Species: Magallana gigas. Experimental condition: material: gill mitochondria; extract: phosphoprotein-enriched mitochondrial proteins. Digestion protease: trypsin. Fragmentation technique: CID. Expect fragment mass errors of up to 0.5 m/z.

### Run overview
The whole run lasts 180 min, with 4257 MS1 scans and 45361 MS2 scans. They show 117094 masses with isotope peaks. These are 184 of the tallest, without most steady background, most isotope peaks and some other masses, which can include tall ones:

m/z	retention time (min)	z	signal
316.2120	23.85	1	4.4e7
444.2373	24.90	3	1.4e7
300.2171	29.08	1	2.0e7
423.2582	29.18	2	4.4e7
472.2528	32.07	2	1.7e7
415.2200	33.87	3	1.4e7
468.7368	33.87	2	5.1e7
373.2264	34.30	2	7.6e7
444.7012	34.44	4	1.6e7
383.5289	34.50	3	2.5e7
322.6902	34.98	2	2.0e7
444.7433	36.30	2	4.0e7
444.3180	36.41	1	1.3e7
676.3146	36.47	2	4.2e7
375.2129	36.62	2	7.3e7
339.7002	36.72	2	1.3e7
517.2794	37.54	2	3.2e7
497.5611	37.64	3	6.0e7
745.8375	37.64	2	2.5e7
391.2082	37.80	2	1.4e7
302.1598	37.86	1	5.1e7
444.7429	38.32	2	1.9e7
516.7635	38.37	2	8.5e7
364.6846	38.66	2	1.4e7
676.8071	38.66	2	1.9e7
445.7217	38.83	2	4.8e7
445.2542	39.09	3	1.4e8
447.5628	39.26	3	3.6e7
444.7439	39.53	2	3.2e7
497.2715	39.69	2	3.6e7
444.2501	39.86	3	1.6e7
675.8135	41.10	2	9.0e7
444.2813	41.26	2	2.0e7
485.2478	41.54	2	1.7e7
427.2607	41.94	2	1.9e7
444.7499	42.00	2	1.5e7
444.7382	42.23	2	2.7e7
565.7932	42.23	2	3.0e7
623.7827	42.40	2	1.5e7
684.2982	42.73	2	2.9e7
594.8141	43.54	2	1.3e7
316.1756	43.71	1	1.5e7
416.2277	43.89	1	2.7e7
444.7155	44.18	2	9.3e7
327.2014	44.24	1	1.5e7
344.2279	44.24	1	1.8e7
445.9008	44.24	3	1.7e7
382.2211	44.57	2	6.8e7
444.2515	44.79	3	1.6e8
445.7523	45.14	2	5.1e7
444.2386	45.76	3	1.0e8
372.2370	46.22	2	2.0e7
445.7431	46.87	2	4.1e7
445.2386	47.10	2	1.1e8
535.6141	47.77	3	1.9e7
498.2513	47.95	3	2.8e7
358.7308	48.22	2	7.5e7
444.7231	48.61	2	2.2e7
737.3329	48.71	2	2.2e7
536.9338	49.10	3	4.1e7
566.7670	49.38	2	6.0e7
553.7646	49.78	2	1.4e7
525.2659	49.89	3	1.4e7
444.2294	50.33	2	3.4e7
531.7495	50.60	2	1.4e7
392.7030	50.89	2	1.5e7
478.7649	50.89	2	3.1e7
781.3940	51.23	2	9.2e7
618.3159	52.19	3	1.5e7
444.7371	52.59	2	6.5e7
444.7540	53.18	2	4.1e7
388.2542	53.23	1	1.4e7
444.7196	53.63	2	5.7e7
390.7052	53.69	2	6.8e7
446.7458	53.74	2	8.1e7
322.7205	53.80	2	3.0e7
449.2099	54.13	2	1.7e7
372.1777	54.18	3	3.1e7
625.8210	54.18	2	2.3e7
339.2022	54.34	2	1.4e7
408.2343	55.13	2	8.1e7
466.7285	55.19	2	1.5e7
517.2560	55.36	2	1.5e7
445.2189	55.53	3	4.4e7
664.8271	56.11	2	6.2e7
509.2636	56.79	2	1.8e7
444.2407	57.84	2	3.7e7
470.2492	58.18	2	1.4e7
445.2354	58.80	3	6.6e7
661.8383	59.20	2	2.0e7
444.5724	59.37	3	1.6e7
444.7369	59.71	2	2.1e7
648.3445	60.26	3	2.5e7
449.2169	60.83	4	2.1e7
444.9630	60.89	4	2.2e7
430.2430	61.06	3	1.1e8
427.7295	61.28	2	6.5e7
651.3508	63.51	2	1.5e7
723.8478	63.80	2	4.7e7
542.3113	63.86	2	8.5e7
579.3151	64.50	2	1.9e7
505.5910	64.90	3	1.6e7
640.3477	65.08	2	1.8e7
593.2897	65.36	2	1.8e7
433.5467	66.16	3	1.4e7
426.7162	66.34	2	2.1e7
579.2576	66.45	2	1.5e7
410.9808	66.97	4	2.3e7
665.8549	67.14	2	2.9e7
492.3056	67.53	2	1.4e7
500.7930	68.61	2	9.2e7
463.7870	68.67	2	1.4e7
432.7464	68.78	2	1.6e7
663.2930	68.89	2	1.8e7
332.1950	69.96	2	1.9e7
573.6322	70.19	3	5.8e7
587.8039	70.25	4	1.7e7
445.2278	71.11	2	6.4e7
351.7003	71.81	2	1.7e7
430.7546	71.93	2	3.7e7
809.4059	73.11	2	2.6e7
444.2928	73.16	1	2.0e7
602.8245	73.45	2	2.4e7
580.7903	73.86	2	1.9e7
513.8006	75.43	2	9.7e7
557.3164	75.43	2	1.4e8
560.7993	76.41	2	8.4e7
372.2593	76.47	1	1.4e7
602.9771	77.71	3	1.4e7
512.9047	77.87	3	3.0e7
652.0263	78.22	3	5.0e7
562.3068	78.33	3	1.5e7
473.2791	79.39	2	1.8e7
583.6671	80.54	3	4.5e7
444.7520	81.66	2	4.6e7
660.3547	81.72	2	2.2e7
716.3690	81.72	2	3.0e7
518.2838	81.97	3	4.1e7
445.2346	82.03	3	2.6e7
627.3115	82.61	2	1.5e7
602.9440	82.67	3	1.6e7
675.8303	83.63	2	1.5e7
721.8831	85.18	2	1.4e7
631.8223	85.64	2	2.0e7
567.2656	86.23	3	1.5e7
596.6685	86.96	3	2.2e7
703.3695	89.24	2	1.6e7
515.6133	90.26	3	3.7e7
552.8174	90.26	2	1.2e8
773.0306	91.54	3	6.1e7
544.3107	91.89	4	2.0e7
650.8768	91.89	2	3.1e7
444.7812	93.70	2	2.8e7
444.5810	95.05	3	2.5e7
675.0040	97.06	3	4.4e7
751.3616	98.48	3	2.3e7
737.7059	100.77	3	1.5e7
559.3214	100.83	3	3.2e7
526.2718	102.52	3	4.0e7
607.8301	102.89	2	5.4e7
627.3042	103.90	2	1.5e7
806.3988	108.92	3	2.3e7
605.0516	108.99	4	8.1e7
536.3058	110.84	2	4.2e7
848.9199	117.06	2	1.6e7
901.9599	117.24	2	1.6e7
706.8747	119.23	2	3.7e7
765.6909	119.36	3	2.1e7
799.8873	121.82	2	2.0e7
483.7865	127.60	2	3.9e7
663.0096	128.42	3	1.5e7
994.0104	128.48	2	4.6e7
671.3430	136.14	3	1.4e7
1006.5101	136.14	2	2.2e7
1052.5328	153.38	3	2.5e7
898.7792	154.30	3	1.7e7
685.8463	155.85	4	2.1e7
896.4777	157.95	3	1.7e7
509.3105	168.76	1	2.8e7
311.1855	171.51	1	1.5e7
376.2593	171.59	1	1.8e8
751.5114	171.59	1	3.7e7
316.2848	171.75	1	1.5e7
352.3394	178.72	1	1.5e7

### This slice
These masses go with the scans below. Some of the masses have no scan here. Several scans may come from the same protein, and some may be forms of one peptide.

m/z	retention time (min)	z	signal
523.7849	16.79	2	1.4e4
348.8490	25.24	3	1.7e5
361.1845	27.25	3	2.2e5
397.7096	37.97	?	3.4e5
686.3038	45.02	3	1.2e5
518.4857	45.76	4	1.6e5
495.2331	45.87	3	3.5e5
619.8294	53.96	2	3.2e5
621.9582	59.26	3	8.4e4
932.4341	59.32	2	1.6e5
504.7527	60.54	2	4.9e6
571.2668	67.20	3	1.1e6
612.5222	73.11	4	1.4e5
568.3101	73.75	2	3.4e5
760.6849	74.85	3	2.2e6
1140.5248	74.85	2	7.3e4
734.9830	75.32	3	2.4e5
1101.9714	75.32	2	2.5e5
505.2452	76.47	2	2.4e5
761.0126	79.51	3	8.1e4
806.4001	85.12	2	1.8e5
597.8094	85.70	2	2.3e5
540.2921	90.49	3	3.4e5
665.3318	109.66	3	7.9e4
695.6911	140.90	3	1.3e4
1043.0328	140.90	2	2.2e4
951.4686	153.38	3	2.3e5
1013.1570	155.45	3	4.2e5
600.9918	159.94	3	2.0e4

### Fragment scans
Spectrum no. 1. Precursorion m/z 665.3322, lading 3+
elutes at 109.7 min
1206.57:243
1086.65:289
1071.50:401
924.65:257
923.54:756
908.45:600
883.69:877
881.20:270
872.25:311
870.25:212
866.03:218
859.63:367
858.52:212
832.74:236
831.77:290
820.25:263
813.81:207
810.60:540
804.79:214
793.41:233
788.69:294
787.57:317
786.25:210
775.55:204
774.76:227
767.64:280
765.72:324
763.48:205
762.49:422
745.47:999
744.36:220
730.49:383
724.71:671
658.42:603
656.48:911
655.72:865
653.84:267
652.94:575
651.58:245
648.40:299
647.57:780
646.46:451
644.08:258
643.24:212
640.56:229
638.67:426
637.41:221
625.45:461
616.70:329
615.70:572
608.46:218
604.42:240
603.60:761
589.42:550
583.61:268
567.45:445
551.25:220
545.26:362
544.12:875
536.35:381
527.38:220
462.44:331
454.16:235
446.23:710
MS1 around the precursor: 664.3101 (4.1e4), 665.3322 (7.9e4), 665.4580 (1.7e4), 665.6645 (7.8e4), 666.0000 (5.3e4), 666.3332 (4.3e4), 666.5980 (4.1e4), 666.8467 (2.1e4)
Best match: DLKPENLLYYSPDPDSK (prob. 99%)
Annotation: 745.47 y7; 883.69 y15 2+; 544.12 b9 2+; 923.54 b8; 446.23 y4; 658.42 y6; 908.45 y8; 589.42 y15 3+; 810.60 b7 or y14-H2O 2+; 625.45 b10 2+; 1071.50 y9; 536.35 y9 2+; 462.44 b8 2+; 1086.65 b9; 881.20 b15 2+; 793.41 b7-NH3; 640.56 y11-H2O 2+; 527.38 y9-H2O 2+

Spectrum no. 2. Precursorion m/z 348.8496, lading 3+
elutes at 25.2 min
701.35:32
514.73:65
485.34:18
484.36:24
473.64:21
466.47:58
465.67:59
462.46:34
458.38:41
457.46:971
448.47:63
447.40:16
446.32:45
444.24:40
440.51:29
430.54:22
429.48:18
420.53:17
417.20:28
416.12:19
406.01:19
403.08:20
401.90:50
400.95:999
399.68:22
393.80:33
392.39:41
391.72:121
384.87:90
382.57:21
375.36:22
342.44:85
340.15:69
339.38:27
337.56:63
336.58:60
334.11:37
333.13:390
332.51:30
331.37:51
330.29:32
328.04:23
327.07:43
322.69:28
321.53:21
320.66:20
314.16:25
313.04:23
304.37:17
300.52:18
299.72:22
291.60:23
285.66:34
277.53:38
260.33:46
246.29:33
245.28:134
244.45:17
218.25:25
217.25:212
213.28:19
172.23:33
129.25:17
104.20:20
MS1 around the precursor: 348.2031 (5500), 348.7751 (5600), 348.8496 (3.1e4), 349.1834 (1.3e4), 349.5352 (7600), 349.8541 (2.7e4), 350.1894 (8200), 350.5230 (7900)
Best match: MLVGTVC[Carbamidomethyl]HK (prob. 80%)
Annotation: 400.95 y7 2+; 457.46 y8 2+; 217.25 a2; 245.28 b2; 391.72 y7-H2O 2+; 342.44 y6-H2O 2+; 444.24 y3; 701.35 y6

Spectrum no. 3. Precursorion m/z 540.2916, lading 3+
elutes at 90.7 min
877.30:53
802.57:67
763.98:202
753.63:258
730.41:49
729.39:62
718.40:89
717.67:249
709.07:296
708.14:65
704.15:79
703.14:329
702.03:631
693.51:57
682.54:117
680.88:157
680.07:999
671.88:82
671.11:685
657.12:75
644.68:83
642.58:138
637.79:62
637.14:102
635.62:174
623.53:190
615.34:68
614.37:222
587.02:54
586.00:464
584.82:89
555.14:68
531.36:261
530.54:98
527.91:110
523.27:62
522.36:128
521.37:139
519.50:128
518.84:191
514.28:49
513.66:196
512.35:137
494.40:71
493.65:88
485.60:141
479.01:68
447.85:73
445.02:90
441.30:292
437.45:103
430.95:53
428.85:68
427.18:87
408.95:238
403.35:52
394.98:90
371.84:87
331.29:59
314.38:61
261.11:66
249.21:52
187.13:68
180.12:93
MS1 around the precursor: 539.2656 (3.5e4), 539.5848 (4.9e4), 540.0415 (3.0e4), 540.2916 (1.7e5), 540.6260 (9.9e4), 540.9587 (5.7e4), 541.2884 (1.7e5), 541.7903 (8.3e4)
Best match: IM[Oxidation]LFNLEKPADGVR (prob. 99%)
Annotation: 680.07 y12 2+; 671.11 y12-H2O 2+; 753.63 y13 2+; 614.37 y6; 623.53 y11 2+; 521.37 b4; 371.84 y7 2+; 615.34 y6 13C; 261.11 b2; 331.29 y3

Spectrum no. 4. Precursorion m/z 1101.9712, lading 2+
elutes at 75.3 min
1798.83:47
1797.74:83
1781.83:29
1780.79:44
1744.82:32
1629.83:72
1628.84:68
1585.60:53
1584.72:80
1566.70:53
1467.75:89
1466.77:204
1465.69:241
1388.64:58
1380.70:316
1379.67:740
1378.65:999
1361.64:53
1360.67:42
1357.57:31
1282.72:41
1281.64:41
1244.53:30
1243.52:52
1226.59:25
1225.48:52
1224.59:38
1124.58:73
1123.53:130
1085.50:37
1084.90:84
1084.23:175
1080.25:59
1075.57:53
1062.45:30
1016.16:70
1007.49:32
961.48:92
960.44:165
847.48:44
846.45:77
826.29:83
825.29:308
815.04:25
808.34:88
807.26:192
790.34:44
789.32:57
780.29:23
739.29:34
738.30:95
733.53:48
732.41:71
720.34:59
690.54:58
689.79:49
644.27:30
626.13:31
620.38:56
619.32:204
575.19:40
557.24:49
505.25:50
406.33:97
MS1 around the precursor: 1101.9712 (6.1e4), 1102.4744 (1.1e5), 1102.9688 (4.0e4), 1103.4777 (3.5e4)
Best match: GDTGEDYSPGSFNNINVTC[Carbamidomethyl]R (prob. 90%)
Annotation: 1378.65 y12; 1379.67 y12 13C; 825.29 b8; 1465.69 y13; 1466.77 y13 13C; 807.26 b8-H2O; 738.30 b7; 808.34 b8-H2O 13C; 826.29 b8 13C; 1629.83 y14 13C; 1016.16 y18 2+; 1628.84 y14; 720.34 b7-H2O; 1361.64 y12-NH3; 689.79 y12 2+; 557.24 b6-H2O; 1360.67 y12-H2O; 1282.72 y11 13C; 1281.64 y11; 575.19 b6; 1224.59 y10; 739.29 b7 13C; 815.04 y14 2+

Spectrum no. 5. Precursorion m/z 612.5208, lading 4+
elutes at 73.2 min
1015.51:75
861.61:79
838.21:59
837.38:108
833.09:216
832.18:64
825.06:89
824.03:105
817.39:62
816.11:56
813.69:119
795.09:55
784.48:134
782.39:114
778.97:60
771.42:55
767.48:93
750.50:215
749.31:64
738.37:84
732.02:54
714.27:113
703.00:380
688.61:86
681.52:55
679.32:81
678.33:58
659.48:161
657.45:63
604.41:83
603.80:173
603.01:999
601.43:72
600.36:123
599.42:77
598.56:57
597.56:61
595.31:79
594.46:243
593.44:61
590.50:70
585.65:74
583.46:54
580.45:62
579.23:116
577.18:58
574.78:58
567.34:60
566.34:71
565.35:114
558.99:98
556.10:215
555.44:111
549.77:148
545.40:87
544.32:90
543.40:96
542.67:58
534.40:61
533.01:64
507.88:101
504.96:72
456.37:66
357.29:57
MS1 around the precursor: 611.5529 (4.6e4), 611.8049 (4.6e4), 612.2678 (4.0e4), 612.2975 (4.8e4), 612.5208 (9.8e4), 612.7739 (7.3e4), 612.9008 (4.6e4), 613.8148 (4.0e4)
Best match: KFEC[Carbamidomethyl]C[Carbamidomethyl]GPYSLDEDGEDLRGAK with an M+1 precursor (prob. 99%)
Annotation: 603.01 y11 2+; 703.00 y13 2+; 833.09 y15 2+; 659.48 y6 or y12 2+; 784.48 y14 2+; 782.39 b6; 565.35 b4; 679.32 b11 2+

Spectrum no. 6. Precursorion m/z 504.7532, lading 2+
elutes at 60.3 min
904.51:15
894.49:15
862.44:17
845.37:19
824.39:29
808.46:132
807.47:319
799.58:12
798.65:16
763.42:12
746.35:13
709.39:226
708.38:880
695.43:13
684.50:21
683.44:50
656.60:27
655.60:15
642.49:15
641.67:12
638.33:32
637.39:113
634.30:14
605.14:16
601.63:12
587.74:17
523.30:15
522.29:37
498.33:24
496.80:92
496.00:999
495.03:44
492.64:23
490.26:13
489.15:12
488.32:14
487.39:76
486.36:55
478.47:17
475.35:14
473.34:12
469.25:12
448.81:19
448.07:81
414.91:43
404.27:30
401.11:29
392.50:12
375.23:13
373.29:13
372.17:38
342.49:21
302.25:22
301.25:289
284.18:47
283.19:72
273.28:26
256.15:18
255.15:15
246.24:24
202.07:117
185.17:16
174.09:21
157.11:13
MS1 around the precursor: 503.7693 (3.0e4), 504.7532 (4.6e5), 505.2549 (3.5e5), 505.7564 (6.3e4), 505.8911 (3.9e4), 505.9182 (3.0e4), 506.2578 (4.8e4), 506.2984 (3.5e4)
Best match: NSVADFEVK (prob. 99%)
Annotation: 496.00 prec-H2O 2+; 708.38 y6; 807.47 y7; 301.25 b3; 709.39 y6 13C; 808.46 y7 13C; 202.07 b2; 637.39 y5; 448.07 y8 2+; 487.39 b5; 283.19 b3-H2O; 372.17 b4; 522.29 y4; 638.33 y5 13C; 404.27 y7 2+; 273.28 a3; 246.24 y2; 174.09 a2; 523.30 y4 13C; 488.32 b5 13C; 373.29 b4 13C

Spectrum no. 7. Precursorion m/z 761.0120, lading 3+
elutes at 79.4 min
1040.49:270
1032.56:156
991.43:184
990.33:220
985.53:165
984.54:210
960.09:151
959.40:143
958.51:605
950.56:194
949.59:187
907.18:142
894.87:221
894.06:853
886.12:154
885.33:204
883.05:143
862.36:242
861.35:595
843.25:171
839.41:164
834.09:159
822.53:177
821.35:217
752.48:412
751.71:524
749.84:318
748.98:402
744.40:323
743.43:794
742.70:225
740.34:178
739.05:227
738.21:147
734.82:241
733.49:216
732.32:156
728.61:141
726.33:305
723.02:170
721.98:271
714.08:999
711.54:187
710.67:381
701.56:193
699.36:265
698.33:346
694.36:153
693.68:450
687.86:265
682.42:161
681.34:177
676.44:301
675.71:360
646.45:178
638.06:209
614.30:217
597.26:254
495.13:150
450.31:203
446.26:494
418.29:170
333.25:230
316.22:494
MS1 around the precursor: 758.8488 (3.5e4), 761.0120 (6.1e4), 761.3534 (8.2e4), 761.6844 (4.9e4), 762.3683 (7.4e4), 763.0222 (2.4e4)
Best match: SDYEN[Deamidated]KTPLNQEYTFSSTR (prob. 95%)
Annotation: 894.06 y15 2+; 958.51 y16 2+; 861.35 y7; 693.68 y17 3+; 710.67 b12 2+; 698.33 y6; 721.98 y12 2+; 597.26 y5; 862.36 y7 13C; 990.33 y8; 821.35 b7-H2O; 450.31 y4; 646.45 b11 2+; 681.34 y6-NH3; 839.41 b7; 960.09 b16 2+; 495.13 b4; 738.21 b6

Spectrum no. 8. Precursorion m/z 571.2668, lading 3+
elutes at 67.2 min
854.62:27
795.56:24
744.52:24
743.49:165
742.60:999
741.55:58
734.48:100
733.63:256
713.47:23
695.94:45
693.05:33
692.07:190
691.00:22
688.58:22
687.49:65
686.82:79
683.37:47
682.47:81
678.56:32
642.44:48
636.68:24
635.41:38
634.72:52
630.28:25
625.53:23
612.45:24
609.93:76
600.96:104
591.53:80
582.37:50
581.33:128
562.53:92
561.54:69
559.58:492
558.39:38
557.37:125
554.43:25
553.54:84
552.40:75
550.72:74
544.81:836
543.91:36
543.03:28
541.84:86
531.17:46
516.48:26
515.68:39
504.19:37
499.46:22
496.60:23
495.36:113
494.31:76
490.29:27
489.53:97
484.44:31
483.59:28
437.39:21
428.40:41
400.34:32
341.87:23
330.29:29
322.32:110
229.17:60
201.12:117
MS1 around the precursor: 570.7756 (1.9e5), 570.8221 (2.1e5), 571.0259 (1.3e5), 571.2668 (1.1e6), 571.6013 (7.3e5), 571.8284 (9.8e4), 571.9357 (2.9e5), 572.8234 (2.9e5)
Best match: DITNSVDRETSGDFR (prob. 99%)
Annotation: 742.60 y13 2+; 733.63 y13-H2O 2+; 692.07 y12 2+; 581.33 y5; 557.37 b10-H2O 2+; 201.12 a2; 495.36 y13 3+; 322.32 y2; 600.96 b11-H2O 2+; 541.84 y9 2+; 682.47 y6; 591.53 y10 2+; 494.31 y4; 229.17 b2; 582.37 y5 13C; 683.37 y6 13C; 484.44 y8 2+; 330.29 b3; 437.39 y3

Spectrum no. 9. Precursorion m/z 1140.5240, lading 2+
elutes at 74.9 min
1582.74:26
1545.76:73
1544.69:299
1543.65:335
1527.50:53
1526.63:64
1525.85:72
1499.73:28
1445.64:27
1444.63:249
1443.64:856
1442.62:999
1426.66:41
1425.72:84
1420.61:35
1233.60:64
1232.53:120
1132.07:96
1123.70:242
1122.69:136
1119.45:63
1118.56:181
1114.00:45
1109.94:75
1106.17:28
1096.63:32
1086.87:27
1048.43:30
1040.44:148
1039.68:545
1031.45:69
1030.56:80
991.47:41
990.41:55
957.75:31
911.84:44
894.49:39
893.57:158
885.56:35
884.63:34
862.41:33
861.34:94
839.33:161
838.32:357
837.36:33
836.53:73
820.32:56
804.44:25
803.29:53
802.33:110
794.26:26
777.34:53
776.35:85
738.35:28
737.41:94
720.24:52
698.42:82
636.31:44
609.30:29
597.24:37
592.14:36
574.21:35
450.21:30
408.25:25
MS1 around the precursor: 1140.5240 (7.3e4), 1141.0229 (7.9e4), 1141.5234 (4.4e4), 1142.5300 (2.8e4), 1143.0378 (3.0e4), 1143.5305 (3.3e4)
Compared with scan 7, the neutral mass is about 0.98 Da lighter. The peaks in common include scan 7's y4, y5, y6, y7, y8 and y15 2+.
Best match: SDYENKTPLNQEYTFSSTR (prob. 99%)
Annotation: 1442.62 y12; 1443.64 y12 13C; 1039.68 y17 2+; 838.32 b7; 1543.65 y13; 1544.69 y13 13C; 1118.56 y9; 839.33 b7 13C; 893.57 y15 2+; 1232.53 y10; 737.41 b6; 861.34 y7; 1425.72 y12-NH3; 698.42 y6; 836.53 y14 2+; 1233.60 y10 13C; 1119.45 y9 13C; 820.32 b7-H2O; 990.41 y8; 720.24 b6-NH3; 1426.66 y12-NH3 13C; 991.47 y8 13C; 597.24 y5; 592.14 b5-NH3; 862.41 y7 13C; 450.21 y4; 1048.43 b9; 609.30 b5; 738.35 b6 13C; 1582.74 b13

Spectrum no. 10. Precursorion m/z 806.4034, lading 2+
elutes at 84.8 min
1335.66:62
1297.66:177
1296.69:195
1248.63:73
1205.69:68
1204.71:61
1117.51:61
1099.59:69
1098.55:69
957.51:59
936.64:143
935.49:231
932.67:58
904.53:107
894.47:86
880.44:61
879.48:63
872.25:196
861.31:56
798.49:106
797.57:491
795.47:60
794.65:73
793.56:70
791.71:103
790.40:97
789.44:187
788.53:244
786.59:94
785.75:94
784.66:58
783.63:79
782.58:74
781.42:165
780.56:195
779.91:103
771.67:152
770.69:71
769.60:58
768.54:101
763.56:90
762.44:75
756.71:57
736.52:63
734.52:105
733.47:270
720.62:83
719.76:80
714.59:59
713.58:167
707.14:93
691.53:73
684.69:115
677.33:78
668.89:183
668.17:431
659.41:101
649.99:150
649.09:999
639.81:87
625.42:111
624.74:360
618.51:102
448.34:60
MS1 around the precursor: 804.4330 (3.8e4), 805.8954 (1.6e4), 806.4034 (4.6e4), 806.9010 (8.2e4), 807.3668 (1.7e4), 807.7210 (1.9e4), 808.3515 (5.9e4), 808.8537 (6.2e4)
Best match: VSEPTYMAN[Deamidated]GITLSK (prob. 98%)
Annotation: 649.09 y12 2+; 797.57 prec-H2O 2+; 733.47 y7; 935.49 y9; 1296.69 y12; 1297.66 y12 13C; 713.58 y13 2+; 936.64 y9 13C; 734.52 y7 13C; 618.51 y6; 659.41 b6-H2O; 677.33 b6; 1248.63 b12-NH3; 1098.55 y10; 879.48 b8; 448.34 y4; 861.31 b8-H2O

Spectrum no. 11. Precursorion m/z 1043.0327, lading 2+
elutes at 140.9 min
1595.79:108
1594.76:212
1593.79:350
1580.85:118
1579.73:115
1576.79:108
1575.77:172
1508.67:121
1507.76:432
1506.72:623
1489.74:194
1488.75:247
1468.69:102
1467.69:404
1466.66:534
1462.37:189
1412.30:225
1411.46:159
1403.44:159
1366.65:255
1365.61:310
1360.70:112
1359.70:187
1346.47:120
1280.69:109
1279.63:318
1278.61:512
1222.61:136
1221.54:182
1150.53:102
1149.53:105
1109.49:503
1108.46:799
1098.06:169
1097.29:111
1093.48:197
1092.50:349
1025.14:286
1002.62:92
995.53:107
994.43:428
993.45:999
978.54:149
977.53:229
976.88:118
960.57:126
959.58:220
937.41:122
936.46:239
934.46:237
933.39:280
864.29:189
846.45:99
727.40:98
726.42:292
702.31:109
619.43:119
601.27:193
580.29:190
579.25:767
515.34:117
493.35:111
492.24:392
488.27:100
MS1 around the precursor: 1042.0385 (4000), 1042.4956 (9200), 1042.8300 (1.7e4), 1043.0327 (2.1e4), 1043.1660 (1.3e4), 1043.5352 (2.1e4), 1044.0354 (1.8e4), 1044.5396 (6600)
Best match: SGLTFITSGIDGPLFSPTM[Oxidation]K (prob. 99%)
Annotation: 993.45 y9; 1108.46 y10; 579.25 y5; 1506.72 b15; 1466.66 y14; 1278.61 y12; 1109.49 y10 13C; 1507.76 b15 13C; 994.43 y9 13C; 1467.69 y14 13C; 492.24 y4; 1593.79 b16; 1092.50 b11; 1279.63 y12 13C; 1365.61 y13; 726.42 y6; 1366.65 y13 13C; 1488.75 b15-H2O; 936.46 y8; 977.53 b10; 959.58 b10-H2O; 1594.76 b16 13C; 1093.48 b11 13C; 1489.74 b15-H2O 13C; 601.27 b6-H2O; 580.29 y5 13C; 864.29 b9 or y16 2+; 1359.70 b14; 1221.54 y11; 1575.77 b16-H2O; 978.54 b10 13C; 1222.61 y11 13C; 960.57 b10-H2O 13C; 937.41 y8 13C; 619.43 b6; 1580.85 y15 13C; 1579.73 y15; 1360.70 b14 13C; 493.35 y4 13C; 702.31 b7-H2O; 1576.79 b16-H2O 13C; 1149.53 b12; 488.27 b5-H2O; 846.45 b9-H2O; 727.40 y6 13C

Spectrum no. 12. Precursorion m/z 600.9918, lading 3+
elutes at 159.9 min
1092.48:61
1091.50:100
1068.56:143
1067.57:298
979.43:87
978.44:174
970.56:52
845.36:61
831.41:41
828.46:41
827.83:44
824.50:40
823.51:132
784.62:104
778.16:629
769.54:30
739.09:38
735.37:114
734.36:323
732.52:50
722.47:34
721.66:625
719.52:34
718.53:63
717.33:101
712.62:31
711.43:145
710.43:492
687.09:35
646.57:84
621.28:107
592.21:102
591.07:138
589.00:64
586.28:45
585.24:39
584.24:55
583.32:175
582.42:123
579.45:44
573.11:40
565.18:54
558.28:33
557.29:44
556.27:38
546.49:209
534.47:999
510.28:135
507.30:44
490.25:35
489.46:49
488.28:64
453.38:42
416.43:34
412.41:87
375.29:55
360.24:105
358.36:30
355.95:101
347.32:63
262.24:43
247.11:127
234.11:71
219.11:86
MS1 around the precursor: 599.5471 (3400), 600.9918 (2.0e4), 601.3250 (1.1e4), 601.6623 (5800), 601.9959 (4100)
Best match: DMIFNIPFLISYISK (prob. 99%)
Annotation: 534.47 y9 2+; 778.16 y13 2+; 721.66 y12 2+; 710.43 y6; 734.36 b6; 1067.57 y9; 546.49 b9 2+; 978.44 b8; 711.43 y6 13C; 1068.56 y9 13C; 591.07 y10 2+; 510.28 y4; 823.51 y7; 247.11 b2; 735.37 b6 13C; 621.28 b5; 360.24 b3; 784.62 b13 2+; 355.95 y6 2+; 717.33 b6-NH3; 1091.50 b9; 412.41 y7 2+; 979.43 b8 13C; 219.11 a2; 646.57 b11 2+; 234.11 y2; 347.32 y3; 1092.48 b9 13C; 970.56 y8; 507.30 b4; 831.41 b7; 824.50 y7 13C

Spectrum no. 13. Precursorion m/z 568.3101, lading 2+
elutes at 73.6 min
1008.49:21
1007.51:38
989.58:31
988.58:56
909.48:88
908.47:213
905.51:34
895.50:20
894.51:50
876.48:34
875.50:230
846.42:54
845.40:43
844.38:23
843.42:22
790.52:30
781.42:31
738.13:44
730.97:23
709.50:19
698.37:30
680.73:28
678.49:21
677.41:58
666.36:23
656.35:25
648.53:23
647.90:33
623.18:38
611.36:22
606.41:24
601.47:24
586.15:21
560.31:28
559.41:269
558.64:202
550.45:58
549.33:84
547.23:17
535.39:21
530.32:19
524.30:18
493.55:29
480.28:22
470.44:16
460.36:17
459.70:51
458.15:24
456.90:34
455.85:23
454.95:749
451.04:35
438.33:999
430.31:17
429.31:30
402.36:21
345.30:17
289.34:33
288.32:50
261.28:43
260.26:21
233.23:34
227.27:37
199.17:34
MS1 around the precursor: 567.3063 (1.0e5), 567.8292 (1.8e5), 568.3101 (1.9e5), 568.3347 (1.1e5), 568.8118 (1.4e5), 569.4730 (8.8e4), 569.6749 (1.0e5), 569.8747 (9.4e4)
Best match: LFPTAAPSGFK (prob. 95%)
Annotation: 438.33 y4; 559.41 prec-H2O 2+; 875.50 y9; 677.41 y7; 261.28 b2; 233.23 a2; 876.48 y9 13C; 698.37 b7; 601.47 b6; 606.41 y6; 535.39 y5; 678.49 y7 13C; 530.32 b5

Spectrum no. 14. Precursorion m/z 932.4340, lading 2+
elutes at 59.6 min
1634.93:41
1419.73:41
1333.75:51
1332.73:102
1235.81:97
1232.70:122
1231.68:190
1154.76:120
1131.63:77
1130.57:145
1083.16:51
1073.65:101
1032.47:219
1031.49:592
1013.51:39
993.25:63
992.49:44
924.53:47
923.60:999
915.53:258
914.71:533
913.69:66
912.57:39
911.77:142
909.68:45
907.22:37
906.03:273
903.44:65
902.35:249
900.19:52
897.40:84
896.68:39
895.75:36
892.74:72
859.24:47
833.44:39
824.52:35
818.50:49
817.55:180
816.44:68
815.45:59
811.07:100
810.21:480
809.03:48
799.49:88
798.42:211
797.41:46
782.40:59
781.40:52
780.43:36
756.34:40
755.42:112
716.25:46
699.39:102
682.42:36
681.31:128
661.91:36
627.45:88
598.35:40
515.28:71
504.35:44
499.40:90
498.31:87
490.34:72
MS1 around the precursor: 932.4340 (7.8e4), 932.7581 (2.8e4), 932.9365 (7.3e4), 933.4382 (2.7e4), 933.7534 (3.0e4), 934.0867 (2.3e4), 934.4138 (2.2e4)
Best match: QTTNSTTVEFQESYTK (prob. 99%)
Annotation: 923.60 prec-H2O 2+; 1031.49 y8; 902.35 y7; 1032.47 y8 13C; 1231.68 y10; 1130.57 y9; 1232.70 y10 13C; 755.42 y6; 1332.73 y11; 627.45 y5; 498.31 y4; 1131.63 y9 13C; 515.28 b5-NH3; 816.44 b8-NH3; 903.44 y7 13C; 815.45 b8-H2O; 1333.75 y11 13C; 716.25 b7-H2O; 504.35 a5; 1634.93 y14; 1419.73 y12; 756.34 y6 13C; 833.44 b8; 1013.51 y8-H2O

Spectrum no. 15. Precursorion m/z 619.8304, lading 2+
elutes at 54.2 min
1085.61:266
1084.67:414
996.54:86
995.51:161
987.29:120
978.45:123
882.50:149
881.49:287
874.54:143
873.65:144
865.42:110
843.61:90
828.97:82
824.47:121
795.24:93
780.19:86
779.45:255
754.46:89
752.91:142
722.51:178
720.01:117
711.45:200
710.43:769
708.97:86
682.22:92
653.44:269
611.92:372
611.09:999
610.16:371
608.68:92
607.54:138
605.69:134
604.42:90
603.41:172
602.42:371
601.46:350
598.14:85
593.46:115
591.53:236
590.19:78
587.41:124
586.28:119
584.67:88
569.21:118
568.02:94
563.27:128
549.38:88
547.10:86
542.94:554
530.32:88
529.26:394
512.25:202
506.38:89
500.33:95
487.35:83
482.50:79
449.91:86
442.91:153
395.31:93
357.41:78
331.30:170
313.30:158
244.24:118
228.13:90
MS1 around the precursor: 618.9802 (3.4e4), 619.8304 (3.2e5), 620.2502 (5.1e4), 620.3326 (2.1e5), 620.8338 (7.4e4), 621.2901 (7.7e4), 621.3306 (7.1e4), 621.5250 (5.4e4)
Best match: GPPNYGPAQLPK (prob. 99%)
Annotation: 611.09 prec-H2O 2+; 710.43 y7; 542.94 y10 2+; 1084.67 y10; 529.26 b5; 653.44 y6; 1085.61 y10 13C; 591.53 y11 2+; 512.25 b5-NH3; 711.45 y7 13C; 995.51 b10; 873.65 y8; 586.28 b6; 244.24 y2; 865.42 b9-NH3; 754.46 b8; 530.32 b5 13C; 996.54 b10 13C; 357.41 y3

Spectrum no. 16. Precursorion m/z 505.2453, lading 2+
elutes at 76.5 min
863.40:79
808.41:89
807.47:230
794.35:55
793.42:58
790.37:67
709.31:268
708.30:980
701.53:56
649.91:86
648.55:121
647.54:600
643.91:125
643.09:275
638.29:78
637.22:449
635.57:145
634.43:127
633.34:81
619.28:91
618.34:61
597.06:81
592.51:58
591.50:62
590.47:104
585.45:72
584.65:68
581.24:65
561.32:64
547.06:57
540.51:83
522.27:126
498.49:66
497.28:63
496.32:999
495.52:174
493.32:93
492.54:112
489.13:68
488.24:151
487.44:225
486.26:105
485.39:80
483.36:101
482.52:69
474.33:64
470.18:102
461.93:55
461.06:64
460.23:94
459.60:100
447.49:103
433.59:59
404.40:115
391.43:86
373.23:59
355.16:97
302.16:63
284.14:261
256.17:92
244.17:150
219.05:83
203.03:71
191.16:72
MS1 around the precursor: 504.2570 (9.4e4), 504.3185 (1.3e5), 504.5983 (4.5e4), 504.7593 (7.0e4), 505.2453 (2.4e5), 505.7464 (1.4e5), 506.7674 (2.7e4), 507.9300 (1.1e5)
Relative to scan 6, this peptide measures about 0.98 Da heavier. The peaks in common include scan 6's y4, y5, y6, y7 and y7 2+.
Best match: N[Deamidated]SVADFEVK (prob. 98%)
Annotation: 496.32 prec-H2O 2+; 708.30 y6; 637.22 y5; 709.31 y6 13C; 284.14 b3-H2O; 807.47 y7; 522.27 y4; 404.40 y7 2+; 470.18 b5-H2O; 355.16 b4-H2O or y6 2+; 619.28 y5-H2O; 808.41 y7 13C; 863.40 b8; 638.29 y5 13C; 203.03 b2; 790.37 y7-NH3; 302.16 b3; 618.34 b6-NH3; 373.23 b4

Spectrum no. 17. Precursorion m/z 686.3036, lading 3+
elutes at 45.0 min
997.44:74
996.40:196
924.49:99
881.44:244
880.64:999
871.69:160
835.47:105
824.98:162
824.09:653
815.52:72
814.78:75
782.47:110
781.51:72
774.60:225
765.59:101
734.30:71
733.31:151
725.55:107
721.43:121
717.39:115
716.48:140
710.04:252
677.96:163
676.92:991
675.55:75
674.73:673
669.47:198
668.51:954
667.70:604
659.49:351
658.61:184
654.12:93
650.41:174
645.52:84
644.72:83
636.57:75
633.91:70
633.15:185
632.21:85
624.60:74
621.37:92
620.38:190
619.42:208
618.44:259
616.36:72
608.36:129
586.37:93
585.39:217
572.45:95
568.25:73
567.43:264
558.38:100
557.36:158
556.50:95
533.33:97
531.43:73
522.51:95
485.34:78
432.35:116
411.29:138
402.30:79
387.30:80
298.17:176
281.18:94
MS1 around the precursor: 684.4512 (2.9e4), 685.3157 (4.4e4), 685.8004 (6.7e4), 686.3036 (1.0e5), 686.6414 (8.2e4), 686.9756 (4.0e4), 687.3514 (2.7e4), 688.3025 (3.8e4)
Best match: C[Carbamidomethyl]HIVEGIDHGSEDMQTTK (prob. 98%)
Annotation: 880.64 y16 2+; 824.09 y15 2+; 667.70 b12 2+; 567.43 y10 2+; 710.04 y13 2+; 774.60 y14 2+; 996.40 y9; 633.15 y17 3+; 298.17 b2; 716.48 b13-H2O 2+; 411.29 b3; 608.36 y5; 725.55 b13 2+; 924.49 b8; 814.78 y15-H2O 2+; 997.44 y9 13C; 531.43 b9 2+

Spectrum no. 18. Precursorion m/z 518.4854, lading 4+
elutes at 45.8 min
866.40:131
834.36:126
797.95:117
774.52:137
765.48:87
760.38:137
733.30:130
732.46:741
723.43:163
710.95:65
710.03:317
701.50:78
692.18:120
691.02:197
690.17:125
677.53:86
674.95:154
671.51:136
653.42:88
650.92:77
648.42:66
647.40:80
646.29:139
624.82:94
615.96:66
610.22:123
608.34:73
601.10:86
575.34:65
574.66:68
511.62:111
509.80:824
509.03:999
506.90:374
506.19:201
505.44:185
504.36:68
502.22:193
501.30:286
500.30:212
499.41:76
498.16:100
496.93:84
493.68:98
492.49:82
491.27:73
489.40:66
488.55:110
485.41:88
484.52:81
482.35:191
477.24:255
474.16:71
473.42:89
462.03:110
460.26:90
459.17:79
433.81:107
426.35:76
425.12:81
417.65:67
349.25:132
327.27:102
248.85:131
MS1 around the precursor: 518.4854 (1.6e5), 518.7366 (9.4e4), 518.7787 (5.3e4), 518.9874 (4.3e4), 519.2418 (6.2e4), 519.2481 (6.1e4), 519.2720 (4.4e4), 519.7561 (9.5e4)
Relative to scan 17, this peptide measures about 14.02 Da heavier. Shared peaks include that scan's y5, y13 2+ and y14 2+. Shifted by that mass, divided by the ion's charge: that scan's b3 to 425.12, b12 2+ to 674.95, b13 2+ to 732.46.
Best match: C[Propionamide]HIVEGIDHGSEDMQTTK (prob. 70%)
Annotation: 732.46 b13 2+; 710.03 y13 2+; 477.24 y4; 506.19 b4-H2O; 723.43 y6; 674.95 b12 2+; 774.52 y14 2+; 349.25 y3; 834.36 y7-H2O; 610.22 b11 2+; 797.95 b14 2+; 327.27 b5 2+; 624.82 y11 2+; 460.26 y4-NH3; 653.42 b5; 425.12 b3; 459.17 y4-H2O; 608.34 y5; 615.96 y11-H2O 2+

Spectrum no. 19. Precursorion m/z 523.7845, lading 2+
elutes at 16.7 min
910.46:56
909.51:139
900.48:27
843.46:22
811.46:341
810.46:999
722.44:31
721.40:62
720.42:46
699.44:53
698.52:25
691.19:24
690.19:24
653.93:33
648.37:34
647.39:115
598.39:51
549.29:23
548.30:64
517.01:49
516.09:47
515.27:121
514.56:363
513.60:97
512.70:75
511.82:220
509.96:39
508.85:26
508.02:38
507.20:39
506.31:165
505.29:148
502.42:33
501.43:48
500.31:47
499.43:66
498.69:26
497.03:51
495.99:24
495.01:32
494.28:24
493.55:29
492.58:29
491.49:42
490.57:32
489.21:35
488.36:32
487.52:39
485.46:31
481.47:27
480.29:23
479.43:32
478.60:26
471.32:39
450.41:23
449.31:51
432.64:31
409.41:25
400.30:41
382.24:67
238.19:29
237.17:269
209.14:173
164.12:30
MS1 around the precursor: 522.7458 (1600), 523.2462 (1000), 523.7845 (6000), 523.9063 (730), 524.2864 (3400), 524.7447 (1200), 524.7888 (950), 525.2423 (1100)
Best match: HVYVVSSAGK (prob. 99%)
Annotation: 810.46 y8; 514.56 prec-H2O 2+; 811.46 y8 13C; 237.17 b2; 209.14 a2; 909.51 y9; 647.39 y7; 382.24 b3-H2O; 499.43 b4; 548.30 y6; 910.46 y9 13C; 449.31 y5; 598.39 b5; 400.30 b3; 471.32 a4; 648.37 y7 13C; 900.48 b9; 549.29 y6 13C; 843.46 b8

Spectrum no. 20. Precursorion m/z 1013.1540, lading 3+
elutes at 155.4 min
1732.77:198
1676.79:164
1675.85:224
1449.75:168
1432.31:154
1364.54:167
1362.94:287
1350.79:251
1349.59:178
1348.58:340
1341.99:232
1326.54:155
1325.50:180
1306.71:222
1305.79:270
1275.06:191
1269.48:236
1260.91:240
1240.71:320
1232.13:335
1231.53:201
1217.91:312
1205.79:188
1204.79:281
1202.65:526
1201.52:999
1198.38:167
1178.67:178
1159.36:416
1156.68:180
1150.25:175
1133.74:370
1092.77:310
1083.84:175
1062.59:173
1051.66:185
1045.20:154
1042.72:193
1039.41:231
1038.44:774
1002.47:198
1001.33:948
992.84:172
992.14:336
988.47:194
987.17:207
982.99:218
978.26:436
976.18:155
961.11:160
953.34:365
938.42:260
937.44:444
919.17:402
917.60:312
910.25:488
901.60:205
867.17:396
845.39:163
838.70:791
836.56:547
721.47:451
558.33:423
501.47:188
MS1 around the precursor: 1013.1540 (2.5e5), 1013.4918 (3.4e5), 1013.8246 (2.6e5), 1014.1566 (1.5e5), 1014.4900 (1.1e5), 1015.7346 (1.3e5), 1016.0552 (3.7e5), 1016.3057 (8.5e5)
Best match: GTLVHLLNDVAATGPETFYTTDYGYYR (prob. 99%)
Annotation: 1201.52 y9; 838.70 y13 2+; 1038.44 y8; 836.56 y6; 1202.65 y9 13C; 910.25 b18-H2O 2+; 721.47 y5; 937.44 y7; 558.33 y4; 1159.36 b22 2+; 919.17 b18 2+; 867.17 y14 2+; 1133.74 b11; 953.34 y16 2+; 1348.58 y10; 1240.71 b23 2+; 917.60 y15 2+; 1092.77 b21-H2O 2+; 1362.94 b14; 1204.79 b12; 1305.79 b13; 938.42 y7 13C; 1350.79 b25 2+; 1269.48 b24 2+; 1341.99 b25-H2O 2+; 1039.41 y8 13C; 1675.85 y13; 1306.71 b13 13C; 1732.77 y14; 988.47 y17 2+; 501.47 y3; 1205.79 b12 13C; 1349.59 y10 13C; 1150.25 b22-H2O 2+; 1062.59 b10; 1449.75 y11; 1676.79 y13 13C; 845.39 b17 2+; 1432.31 b26 2+

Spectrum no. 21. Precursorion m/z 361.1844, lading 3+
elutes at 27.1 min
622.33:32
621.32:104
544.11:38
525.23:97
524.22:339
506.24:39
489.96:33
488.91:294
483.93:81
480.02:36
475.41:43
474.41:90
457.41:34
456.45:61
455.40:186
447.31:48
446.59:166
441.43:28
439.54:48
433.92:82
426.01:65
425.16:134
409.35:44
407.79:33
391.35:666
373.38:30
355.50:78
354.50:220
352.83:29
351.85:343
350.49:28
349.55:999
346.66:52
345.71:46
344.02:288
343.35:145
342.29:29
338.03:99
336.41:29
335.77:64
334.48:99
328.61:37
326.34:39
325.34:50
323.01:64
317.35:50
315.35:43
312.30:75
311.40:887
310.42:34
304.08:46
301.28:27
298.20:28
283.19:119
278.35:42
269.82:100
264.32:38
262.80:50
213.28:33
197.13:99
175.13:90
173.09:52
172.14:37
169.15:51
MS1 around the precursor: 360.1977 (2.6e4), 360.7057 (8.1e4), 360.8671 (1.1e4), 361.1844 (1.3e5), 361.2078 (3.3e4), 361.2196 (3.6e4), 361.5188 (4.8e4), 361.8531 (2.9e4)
Best match: unknown

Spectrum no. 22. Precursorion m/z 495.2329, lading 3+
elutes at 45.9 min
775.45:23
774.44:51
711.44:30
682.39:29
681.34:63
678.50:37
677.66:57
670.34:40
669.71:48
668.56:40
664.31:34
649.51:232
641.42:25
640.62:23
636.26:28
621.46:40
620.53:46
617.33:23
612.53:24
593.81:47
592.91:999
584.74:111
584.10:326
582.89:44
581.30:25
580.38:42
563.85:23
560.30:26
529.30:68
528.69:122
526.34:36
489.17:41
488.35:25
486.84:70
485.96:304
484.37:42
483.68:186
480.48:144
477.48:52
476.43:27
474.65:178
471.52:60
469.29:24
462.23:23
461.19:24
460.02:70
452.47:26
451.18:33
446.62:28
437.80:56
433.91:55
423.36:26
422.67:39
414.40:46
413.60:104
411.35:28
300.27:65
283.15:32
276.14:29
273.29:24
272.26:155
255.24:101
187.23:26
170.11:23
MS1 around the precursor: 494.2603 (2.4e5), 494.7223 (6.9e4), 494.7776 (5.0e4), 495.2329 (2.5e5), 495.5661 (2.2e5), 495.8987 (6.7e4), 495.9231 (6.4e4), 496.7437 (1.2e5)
Best match: WIQDDTSGDYRK (prob. 99%)
Annotation: 592.91 y10 2+; 649.51 y11 2+; 272.26 a2 or b4 2+; 528.69 y9 2+; 413.60 y7 2+; 300.27 b2

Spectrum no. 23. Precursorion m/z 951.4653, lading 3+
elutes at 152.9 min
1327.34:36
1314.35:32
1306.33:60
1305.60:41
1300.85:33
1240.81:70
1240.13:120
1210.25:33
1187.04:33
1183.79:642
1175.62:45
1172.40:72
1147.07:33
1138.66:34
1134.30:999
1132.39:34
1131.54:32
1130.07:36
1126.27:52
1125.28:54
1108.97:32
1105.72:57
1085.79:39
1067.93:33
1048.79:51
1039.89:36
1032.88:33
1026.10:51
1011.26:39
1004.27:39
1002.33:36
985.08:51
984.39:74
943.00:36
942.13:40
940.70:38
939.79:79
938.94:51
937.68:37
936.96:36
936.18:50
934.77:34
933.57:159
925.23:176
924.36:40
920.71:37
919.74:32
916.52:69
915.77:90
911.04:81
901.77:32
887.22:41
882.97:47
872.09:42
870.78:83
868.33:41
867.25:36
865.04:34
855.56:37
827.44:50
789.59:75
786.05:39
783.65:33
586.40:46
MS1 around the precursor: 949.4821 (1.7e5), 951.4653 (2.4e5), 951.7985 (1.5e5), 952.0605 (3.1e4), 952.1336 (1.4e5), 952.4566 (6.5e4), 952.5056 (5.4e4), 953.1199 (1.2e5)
Best match: ELMIVGNQFSYEDFAPHGISVLEEK (prob. 99%)
Annotation: 1134.30 y20 2+; 1183.79 y21 2+; 1240.13 y22 2+; 870.78 y23 3+; 911.04 y16 2+; 586.40 b5

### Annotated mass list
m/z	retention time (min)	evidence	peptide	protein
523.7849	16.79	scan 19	HVYVVSSAGK	Paraoxonase (A0A8W8KVZ6)
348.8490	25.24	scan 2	MLVGTVC[Carbamidomethyl]HK (uncertain)	Paraoxonase (A0A8W8KVZ6), if the peptide is right
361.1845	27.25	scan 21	not assigned	-
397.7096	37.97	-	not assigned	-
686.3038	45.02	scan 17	C[Carbamidomethyl]HIVEGIDHGSEDMQTTK	Paraoxonase (A0A8W8KVZ6)
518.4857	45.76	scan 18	C[Propionamide]HIVEGIDHGSEDMQTTK (uncertain)	Paraoxonase (A0A8W8KVZ6), if the peptide is right
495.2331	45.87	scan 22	WIQDDTSGDYRK	Annexin (A0A8W8IQE1)
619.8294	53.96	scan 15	GPPNYGPAQLPK	CD82 antigen (K1QZN2)
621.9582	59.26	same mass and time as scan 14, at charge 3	QTTNSTTVEFQESYTK	Uncharacterized protein (K1QRY9)
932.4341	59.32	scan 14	QTTNSTTVEFQESYTK	Uncharacterized protein (K1QRY9)
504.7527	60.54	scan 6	NSVADFEVK	Uncharacterized protein (K1QRY9)
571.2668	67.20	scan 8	DITNSVDRETSGDFR	Annexin (A0A8W8IQE1)
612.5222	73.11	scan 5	KFEC[Carbamidomethyl]C[Carbamidomethyl]GPYSLDEDGEDLRGAK with an M+1 precursor	CD82 antigen (K1QZN2)
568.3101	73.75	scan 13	LFPTAAPSGFK	Ephexin-1 (A0A8W8JUA0)
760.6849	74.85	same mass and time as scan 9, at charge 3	SDYENKTPLNQEYTFSSTR	Uncharacterized protein (K1QRY9)
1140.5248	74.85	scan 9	SDYENKTPLNQEYTFSSTR	Uncharacterized protein (K1QRY9)
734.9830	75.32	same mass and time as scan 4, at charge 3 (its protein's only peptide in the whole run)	GDTGEDYSPGSFNNINVTC[Carbamidomethyl]R	Ig-like domain-containing protein (A0A8W8MCJ3) (rests on one peptide)
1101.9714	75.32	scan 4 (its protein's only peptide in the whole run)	GDTGEDYSPGSFNNINVTC[Carbamidomethyl]R	Ig-like domain-containing protein (A0A8W8MCJ3) (rests on one peptide)
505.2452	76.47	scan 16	N[Deamidated]SVADFEVK	Uncharacterized protein (K1QRY9)
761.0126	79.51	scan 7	SDYEN[Deamidated]KTPLNQEYTFSSTR	Uncharacterized protein (K1QRY9)
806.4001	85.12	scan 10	VSEPTYMAN[Deamidated]GITLSK	Paraoxonase (A0A8W8KVZ6)
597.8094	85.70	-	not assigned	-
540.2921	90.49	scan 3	IM[Oxidation]LFNLEKPADGVR	Paraoxonase (A0A8W8KVZ6)
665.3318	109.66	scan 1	DLKPENLLYYSPDPDSK	Protein kinase domain-containing protein (A0A8W8LX77)
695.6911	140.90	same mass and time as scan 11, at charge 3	SGLTFITSGIDGPLFSPTM[Oxidation]K	Paraoxonase (A0A8W8KVZ6)
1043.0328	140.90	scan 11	SGLTFITSGIDGPLFSPTM[Oxidation]K	Paraoxonase (A0A8W8KVZ6)
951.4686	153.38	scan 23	ELMIVGNQFSYEDFAPHGISVLEEK	Paraoxonase (A0A8W8KVZ6)
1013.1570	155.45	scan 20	GTLVHLLNDVAATGPETFYTTDYGYYR	Paraoxonase (A0A8W8KVZ6)
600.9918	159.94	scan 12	DMIFNIPFLISYISK	Oxaloacetate tautomerase FAHD1, mitochondrial (K1PQ84)

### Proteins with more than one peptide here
- Scans 3, 10, 11, 17, 19, 20 and 23: 7 peptides of Paraoxonase (A0A8W8KVZ6, Magallana gigas). These scans cover residues 39-76, 88-126, 163-189, 218-232 and 236-245 of its 364 residues. Scans 2 and 18 may belong here too.
- Scans 5 and 15: 2 peptides of CD82 antigen (CGI_10023435, K1QZN2, Magallana gigas). These scans cover residues 253-273 and 317-328 of its 391 residues.
- Scans 6, 7, 9, 14 and 16: 3 peptides of Uncharacterized protein (CGI_10004918, K1QRY9, Magallana gigas). These scans cover residues 95-129 and 194-202 of its 307 residues.
- Scans 8 and 22: 2 peptides of Annexin (A0A8W8IQE1, Magallana gigas). These scans cover residues 510-524 and 589-600 of its 609 residues.